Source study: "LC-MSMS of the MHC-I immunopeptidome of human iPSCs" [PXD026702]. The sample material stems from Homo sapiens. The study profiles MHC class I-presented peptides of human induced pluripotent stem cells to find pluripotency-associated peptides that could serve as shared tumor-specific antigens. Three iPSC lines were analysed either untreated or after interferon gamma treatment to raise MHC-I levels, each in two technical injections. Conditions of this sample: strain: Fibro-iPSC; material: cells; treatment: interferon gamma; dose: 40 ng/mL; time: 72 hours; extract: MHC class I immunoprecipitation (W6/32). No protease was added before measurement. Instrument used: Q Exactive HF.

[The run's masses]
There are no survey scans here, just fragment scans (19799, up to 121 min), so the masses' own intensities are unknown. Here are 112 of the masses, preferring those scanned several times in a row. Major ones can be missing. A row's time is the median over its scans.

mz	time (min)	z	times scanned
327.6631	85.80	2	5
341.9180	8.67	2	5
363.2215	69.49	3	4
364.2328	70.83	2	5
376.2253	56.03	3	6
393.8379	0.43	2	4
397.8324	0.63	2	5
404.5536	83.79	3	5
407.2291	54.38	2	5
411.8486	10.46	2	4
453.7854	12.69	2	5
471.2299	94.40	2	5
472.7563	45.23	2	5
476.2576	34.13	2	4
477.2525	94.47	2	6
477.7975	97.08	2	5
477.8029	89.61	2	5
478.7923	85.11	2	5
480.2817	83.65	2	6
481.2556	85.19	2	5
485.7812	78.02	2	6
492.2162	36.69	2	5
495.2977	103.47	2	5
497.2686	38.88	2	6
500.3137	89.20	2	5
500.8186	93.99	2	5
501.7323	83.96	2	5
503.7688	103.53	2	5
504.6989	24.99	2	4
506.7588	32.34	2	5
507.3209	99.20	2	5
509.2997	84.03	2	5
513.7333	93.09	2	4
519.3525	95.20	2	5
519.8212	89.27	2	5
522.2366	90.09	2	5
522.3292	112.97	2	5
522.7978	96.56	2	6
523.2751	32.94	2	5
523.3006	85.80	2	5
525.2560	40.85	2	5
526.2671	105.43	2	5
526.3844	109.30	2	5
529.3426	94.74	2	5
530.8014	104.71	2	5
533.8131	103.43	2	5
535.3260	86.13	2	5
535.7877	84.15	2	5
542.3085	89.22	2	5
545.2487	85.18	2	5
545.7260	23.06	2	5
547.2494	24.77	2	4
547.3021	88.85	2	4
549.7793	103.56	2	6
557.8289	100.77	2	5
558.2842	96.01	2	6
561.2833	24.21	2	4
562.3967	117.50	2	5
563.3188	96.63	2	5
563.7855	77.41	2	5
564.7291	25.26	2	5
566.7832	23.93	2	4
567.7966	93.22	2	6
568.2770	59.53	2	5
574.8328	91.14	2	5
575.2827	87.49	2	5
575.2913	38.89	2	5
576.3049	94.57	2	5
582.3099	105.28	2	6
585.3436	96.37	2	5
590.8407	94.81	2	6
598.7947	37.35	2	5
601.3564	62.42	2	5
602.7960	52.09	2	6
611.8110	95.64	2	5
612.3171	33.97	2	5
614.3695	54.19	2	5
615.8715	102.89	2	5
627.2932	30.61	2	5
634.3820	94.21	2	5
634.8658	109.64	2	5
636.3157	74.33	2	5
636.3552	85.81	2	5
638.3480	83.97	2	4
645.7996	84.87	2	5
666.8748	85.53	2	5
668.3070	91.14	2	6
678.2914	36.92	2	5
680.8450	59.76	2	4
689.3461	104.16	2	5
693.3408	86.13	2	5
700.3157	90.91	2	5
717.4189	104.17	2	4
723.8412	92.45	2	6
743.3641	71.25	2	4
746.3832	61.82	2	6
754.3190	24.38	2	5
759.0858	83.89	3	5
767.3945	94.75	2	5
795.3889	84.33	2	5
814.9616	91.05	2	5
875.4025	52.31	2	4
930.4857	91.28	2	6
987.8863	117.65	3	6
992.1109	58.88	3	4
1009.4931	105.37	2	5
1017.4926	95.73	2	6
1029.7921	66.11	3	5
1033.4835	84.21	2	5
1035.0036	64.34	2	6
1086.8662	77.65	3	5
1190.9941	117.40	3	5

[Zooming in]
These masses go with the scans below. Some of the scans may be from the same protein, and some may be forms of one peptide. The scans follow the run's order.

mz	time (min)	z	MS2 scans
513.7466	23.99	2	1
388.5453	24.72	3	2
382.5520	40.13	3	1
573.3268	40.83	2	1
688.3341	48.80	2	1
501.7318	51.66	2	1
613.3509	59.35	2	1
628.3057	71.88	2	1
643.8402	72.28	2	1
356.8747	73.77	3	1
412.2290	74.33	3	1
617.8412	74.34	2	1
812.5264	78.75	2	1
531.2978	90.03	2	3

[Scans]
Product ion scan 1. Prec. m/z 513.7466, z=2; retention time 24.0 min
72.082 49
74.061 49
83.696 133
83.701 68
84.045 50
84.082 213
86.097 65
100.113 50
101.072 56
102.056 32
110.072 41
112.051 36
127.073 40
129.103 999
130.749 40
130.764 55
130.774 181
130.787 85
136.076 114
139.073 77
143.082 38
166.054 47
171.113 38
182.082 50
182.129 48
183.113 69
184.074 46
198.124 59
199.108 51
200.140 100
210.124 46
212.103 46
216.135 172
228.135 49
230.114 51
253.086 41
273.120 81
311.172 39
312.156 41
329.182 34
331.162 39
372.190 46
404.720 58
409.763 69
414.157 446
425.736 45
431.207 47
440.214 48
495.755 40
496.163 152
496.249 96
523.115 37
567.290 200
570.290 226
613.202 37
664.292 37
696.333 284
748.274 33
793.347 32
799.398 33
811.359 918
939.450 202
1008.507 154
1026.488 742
Best hit: SKDEARSSF
How sure: 0.99
Other candidates: none close
Marked peaks:
Imm-E-H2O 84.045
Imm-K-NH3 84.082
Imm-E 102.056
b(2)-H2O 198.124
b(2)-NH3 199.108
b(2) 216.135
b(3) 331.162
b(8)(2+) 431.207
y(4) 496.249
y(5) 567.290
y(6) 696.333
y(7)-H2O 793.347
y(7) 811.359
y(8) 939.450
parent 1026.488

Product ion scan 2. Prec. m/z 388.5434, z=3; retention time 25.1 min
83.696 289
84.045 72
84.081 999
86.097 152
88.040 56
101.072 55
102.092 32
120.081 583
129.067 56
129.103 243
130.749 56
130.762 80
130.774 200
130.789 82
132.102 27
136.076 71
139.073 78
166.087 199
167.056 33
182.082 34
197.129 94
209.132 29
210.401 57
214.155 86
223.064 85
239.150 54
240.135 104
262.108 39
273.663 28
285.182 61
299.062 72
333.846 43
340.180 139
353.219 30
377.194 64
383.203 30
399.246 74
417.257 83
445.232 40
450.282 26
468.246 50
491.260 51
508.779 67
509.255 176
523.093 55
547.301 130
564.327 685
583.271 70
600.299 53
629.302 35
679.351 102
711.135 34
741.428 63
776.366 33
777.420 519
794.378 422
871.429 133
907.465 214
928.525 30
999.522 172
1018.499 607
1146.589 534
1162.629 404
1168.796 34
Best hit: KQIDDNRKF
How sure: 0.99
Other candidates: none close
Marked peaks:
Imm-Q-NH3 84.045
Imm-K-NH3 84.081
Imm-L/I 86.097
Imm-D 88.040
Imm-Q 101.072
Imm-F 120.081
y(1) 166.087
b(2)-H2O 239.150
b(2)-NH3 240.135
y(5)(2+) 340.180
b(3)-NH3 353.219
int. NRK 399.246
y(7)-H2O(2+) 445.232
y(3) 450.282
b(4)-NH3 468.246
b(8)-NH3(2+) 491.260
y(8)-H2O(2+) 509.255
y(4)-NH3 547.301
y(4) 564.327
b(5)-NH3 583.271
b(5) 600.299
y(5) 679.351
y(6)-H2O 776.366
y(6) 794.378
y(7) 907.465
y(8)-NH3 1018.499

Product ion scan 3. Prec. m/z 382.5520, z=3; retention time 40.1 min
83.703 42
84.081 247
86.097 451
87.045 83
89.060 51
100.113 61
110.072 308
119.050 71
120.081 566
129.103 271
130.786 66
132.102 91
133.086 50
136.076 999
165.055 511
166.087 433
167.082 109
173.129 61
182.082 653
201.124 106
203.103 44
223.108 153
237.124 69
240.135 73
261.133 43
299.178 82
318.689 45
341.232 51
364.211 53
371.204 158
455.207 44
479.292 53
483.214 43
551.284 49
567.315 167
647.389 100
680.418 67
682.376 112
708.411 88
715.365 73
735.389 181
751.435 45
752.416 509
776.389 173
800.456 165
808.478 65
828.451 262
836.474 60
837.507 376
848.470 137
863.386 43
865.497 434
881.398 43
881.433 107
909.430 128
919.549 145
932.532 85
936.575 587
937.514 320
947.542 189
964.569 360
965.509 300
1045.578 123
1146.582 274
Best hit: KQQNPRLVY
How sure: 0.98
Other candidates: none close
Marked peaks:
Imm-K-NH3 84.081
Imm-L/I 86.097
Imm-Y 136.076
y(1) 182.082
b(2)-NH3 240.135
y(5) 647.389
b(6)-NH3 735.389
b(6) 752.416
a(7) 837.507
b(7)-NH3 848.470
b(7) 865.497
a(8) 936.575
b(8)-NH3 947.542
b(8) 964.569

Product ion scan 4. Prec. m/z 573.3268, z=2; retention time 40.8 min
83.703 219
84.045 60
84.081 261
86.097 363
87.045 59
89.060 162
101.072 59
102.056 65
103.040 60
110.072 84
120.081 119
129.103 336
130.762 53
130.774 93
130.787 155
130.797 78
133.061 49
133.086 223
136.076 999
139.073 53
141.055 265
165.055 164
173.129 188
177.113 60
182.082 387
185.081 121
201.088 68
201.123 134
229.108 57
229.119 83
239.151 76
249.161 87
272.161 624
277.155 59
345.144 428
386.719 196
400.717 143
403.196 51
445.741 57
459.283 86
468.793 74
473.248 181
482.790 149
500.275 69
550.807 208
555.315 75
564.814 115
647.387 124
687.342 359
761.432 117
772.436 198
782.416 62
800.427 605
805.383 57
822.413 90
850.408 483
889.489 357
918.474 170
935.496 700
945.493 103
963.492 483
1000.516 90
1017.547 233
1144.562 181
Best hit: KQQNPRLVY
How sure: 0.99
Other candidates: none close
Marked peaks:
Imm-Q-NH3 84.045
Imm-K-NH3 84.081
Imm-L/I 86.097
Imm-Q 101.072
Imm-Y 136.076
y(1) 182.082
b(2)-H2O 239.151
b(8)(2+) 482.790
parent-NH3(2+) 564.814
y(5) 647.387
y(6) 761.432
y(7) 889.489
y(8)-NH3 1000.516
y(8) 1017.547

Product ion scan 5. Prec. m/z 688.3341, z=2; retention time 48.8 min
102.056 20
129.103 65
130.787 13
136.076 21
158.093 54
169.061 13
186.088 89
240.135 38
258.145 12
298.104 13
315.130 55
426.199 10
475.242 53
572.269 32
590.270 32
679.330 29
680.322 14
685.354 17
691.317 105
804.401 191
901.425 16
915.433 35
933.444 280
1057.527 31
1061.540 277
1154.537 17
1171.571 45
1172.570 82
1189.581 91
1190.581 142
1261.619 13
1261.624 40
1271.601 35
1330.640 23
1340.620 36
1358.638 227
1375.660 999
Best hit: NAEKELTDRNW
How sure: 0.99
Other candidates: none close
Marked peaks:
Imm-E 102.056
a(2) 158.093
b(2)-NH3 169.061
b(2) 186.088
int. EK-H2O 240.135
int. EK 258.145
b(3)-NH3 298.104
b(3) 315.130
b(4)-NH3 426.199
y(3) 475.242
b(5) 572.269
y(4) 590.270
parent-H2O(2+) 679.330
b(6) 685.354
y(5) 691.317
y(6) 804.401
b(8) 901.425
y(7)-H2O 915.433
y(7) 933.444
b(9) 1057.527
y(8) 1061.540
b(10)-NH3 1154.537
b(10) 1171.571
y(9)-H2O 1172.570
y(9) 1190.581
y(10) 1261.619
parent 1375.660

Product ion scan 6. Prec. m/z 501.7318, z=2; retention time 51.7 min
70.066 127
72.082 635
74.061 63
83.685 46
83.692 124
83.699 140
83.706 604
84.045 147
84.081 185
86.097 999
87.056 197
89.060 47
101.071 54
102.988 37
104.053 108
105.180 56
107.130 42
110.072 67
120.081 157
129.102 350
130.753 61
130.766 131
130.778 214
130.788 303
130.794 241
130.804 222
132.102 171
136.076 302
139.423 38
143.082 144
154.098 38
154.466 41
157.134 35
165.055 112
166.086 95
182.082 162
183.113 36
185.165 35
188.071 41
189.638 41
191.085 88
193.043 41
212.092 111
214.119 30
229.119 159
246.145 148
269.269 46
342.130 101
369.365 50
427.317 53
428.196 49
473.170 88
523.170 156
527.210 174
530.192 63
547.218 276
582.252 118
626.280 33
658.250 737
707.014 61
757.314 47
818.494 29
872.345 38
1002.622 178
Best hit: MPEDGQVNI
How sure: 0.99
Other candidates: none close
Marked peaks:
Imm-P 70.066
Imm-V 72.082
Imm-E-H2O 84.045
Imm-L/I 86.097
Imm-N 87.056
Imm-Q 101.071
Imm-M 104.053
y(1) 132.102
y(2)-NH3 229.119
y(2) 246.145
int. PED 342.130
b(4) 473.170
int. PEDGQ 527.210
b(5) 530.192
int. PEDGQV 626.280
b(6) 658.250
b(7) 757.314

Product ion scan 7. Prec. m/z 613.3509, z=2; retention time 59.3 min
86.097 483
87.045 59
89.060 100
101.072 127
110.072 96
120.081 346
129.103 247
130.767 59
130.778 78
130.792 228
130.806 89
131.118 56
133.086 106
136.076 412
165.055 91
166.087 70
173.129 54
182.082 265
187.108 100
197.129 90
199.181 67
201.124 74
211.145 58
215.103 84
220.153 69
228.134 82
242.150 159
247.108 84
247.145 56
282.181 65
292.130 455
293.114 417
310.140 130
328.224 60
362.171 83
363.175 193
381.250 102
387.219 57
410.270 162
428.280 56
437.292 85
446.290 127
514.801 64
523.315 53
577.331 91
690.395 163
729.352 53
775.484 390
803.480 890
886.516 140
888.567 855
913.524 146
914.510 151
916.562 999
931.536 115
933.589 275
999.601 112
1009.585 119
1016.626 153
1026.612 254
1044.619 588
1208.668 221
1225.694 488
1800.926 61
Best hit: LKREYLLQY
How sure: 0.99
Other candidates: none close
Marked peaks:
Imm-L/I 86.097
Imm-Q 101.072
Imm-Y 136.076
y(1) 182.082
y(2)-H2O 292.130
y(2)-NH3 293.114
y(2) 310.140
b(5) 690.395
a(6) 775.484
b(6) 803.480
a(7) 888.567
b(7) 916.562
a(8) 1016.626
b(8)-H2O 1026.612
b(8) 1044.619
parent 1225.694

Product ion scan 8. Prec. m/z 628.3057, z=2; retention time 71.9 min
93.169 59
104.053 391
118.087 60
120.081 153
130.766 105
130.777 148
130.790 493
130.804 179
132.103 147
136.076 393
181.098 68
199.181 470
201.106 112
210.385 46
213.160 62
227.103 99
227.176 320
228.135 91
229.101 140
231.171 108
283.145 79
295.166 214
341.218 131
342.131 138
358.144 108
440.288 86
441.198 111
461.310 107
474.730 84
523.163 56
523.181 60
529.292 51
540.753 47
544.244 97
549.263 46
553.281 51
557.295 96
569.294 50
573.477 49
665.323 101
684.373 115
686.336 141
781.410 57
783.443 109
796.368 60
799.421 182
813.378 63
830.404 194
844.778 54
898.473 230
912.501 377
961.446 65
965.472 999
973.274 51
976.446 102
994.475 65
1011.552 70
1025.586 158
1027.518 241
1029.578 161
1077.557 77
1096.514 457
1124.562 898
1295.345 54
Best hit: MPEDVKNFYL
How sure: 0.99
Other candidates: none close
Marked peaks:
Imm-M 104.053
Imm-F 120.081
y(1) 132.103
Imm-Y 136.076
a(2) 201.106
b(2) 229.101
y(2) 295.166
int. PED 342.131
b(3) 358.144
int. PEDV 441.198
int. KNFY 553.281
int. PEDVK 569.294
y(5) 684.373
y(6) 783.443
b(7)-H2O 796.368
y(7) 898.473
b(8) 961.446
y(8) 1027.518
y(9) 1124.562

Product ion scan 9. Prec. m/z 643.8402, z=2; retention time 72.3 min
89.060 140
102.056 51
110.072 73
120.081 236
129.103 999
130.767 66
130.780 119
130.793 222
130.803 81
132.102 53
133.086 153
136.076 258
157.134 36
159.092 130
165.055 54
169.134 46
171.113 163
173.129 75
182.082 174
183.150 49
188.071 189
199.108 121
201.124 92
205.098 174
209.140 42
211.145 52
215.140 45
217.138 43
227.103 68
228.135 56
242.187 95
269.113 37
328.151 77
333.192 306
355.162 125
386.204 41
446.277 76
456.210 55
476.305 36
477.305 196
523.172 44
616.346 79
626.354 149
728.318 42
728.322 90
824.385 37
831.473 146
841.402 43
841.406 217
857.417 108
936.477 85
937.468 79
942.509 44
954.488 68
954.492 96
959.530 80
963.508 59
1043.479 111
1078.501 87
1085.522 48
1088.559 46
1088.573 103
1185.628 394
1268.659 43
Best hit: TPEQSANLLKW
How sure: 0.99
Other candidates: none close
Marked peaks:
Imm-E 102.056
Imm-W 159.092
a(2) 171.113
b(2) 199.108
y(1) 205.098
b(3) 328.151
y(2) 333.192
int. PEQ 355.162
int. SANL 386.204
y(3) 446.277
b(4) 456.210
b(7) 728.322
b(8)-NH3 824.385
y(7) 831.473
b(8) 841.406
b(9)-H2O 936.477
b(9)-NH3 937.468
y(8)-NH3 942.509
b(9) 954.488
y(8) 959.530
y(9) 1088.573
y(10) 1185.628

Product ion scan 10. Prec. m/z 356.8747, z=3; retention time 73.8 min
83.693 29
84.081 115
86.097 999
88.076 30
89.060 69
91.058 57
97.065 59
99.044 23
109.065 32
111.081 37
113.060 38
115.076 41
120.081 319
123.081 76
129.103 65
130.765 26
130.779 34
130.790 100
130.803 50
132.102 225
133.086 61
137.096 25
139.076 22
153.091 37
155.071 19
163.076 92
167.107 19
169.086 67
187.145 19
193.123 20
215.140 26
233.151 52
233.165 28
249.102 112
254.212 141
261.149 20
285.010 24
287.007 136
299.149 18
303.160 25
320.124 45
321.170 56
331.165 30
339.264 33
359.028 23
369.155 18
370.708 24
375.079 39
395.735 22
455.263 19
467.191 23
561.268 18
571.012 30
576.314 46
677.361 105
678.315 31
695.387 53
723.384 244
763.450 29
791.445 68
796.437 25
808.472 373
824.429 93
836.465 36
Best hit: KKFGDFITL
How sure: 0.99
Other candidates: none close
Marked peaks:
Imm-K-NH3 84.081
Imm-L/I 86.097
Imm-F 120.081
b(2)(2+) 129.103
y(1) 132.102
y(2)-H2O 215.140
y(2) 233.151
int. FGD 320.124
int. FGDF 467.191
b(5) 576.314
a(6) 695.387
b(6) 723.384
a(7) 808.472
b(7) 836.465

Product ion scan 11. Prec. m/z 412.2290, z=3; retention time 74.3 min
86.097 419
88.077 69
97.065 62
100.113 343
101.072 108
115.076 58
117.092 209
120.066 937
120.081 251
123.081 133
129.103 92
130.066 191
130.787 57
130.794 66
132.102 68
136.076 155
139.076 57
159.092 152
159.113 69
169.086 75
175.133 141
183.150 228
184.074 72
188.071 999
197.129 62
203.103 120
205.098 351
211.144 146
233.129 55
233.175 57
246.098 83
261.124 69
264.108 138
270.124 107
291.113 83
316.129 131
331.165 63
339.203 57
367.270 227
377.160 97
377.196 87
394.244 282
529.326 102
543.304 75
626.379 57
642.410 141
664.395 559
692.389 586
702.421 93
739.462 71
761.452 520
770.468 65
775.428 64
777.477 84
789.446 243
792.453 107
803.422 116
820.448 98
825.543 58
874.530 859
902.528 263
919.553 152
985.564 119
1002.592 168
Best hit: RKFPYPLQW
How sure: 0.99
Other candidates: none close
Marked peaks:
Imm-L/I 86.097
Imm-Q 101.072
Imm-F 120.081
Imm-Y 136.076
Imm-W 159.092
y(1) 205.098
y(2)-NH3 316.129
int. PLQ 339.203
b(4) 529.326
a(5) 664.395
b(5) 692.389
a(6) 761.452
b(6) 789.446
a(7) 874.530
b(7) 902.528

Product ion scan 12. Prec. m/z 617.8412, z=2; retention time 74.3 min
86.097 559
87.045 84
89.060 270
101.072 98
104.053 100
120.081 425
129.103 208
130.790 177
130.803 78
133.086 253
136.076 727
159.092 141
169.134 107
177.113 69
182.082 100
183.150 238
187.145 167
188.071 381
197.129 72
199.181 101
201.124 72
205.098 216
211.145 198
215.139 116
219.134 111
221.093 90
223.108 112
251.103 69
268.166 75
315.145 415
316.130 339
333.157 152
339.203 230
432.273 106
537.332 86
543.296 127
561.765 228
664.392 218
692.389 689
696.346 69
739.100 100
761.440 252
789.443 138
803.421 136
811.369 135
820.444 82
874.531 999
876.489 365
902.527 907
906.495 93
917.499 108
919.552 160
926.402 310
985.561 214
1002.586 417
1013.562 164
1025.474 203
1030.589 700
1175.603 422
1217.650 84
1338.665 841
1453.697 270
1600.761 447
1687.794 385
The same neutral mass as scan 11, in a different charge state and at about the same time. Shared peaks include scan 11's b(5), b(6), b(7) and y(1).
Best hit: RKFPYPLQW
How sure: 0.99
Other candidates: none close
Marked peaks:
Imm-L/I 86.097
Imm-Q 101.072
Imm-F 120.081
Imm-Y 136.076
Imm-W 159.092
y(1) 205.098
y(2)-H2O 315.145
y(2)-NH3 316.130
y(2) 333.157
int. PLQ 339.203
b(3) 432.273
y(4) 543.296
a(5) 664.392
b(5) 692.389
b(6) 789.443
a(7) 874.531
b(7) 902.527
a(8) 1002.586
b(8)-NH3 1013.562
b(8) 1030.589

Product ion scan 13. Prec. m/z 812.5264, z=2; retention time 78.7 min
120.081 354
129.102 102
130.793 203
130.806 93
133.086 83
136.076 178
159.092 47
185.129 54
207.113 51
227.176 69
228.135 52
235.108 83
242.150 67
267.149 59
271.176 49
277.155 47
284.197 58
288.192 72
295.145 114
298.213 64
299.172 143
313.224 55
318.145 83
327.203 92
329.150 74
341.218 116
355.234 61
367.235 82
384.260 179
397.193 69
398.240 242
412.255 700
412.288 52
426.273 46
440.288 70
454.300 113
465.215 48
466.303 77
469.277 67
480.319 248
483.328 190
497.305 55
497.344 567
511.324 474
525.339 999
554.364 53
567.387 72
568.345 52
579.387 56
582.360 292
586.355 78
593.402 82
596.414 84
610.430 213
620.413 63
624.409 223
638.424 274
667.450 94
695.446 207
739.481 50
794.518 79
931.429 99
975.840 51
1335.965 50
Best hit: unassigned

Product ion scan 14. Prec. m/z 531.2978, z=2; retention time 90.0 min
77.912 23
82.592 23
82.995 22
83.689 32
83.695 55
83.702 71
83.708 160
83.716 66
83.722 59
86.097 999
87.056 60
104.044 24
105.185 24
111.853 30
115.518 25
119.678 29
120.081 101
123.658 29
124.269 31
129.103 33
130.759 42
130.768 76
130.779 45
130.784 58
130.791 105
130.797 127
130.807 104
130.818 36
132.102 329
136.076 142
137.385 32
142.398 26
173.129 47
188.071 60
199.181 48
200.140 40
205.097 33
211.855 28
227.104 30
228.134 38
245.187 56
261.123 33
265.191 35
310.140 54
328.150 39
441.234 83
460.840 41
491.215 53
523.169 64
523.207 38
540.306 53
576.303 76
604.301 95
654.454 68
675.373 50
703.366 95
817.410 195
Best hit: YPETLVNLI
How sure: 0.99
Other candidates: none close
Marked peaks:
Imm-L/I 86.097
Imm-N 87.056
y(1) 132.102
Imm-Y 136.076
int. NL-CO 200.140
int. PE 227.104
int. NL 228.134
y(2) 245.187
b(2) 261.123
int. PET-H2O 310.140
int. PET 328.150
int. PETL 441.234
b(4) 491.215
int. PETLV 540.306
a(5) 576.303
b(5) 604.301
a(6) 675.373
b(6) 703.366
b(7) 817.410

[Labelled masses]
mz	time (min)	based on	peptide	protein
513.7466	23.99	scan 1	SKDEARSSF	ARHGAP11A
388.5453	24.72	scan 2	KQIDDNRKF	ITGA6
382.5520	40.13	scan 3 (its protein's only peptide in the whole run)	KQQNPRLVY	PDXK (rests on one peptide)
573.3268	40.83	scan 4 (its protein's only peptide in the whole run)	KQQNPRLVY	PDXK (rests on one peptide)
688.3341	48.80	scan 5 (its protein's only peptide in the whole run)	NAEKELTDRNW	NUP50 (rests on one peptide)
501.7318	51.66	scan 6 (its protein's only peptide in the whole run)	MPEDGQVNI	LZTR1 (rests on one peptide)
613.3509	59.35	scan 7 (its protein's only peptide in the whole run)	LKREYLLQY	NDUFB4 (rests on one peptide)
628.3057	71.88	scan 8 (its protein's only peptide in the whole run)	MPEDVKNFYL	TPGS2 (rests on one peptide)
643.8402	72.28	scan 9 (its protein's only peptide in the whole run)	TPEQSANLLKW	LCMT1 (rests on one peptide)
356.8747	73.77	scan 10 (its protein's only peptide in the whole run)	KKFGDFITL	SQLE (rests on one peptide)
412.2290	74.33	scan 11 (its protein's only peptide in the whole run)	RKFPYPLQW	TMEM141 (rests on one peptide)
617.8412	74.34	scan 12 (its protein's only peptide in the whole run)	RKFPYPLQW	TMEM141 (rests on one peptide)
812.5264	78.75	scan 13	unknown	-
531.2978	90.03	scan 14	YPETLVNLI	COPE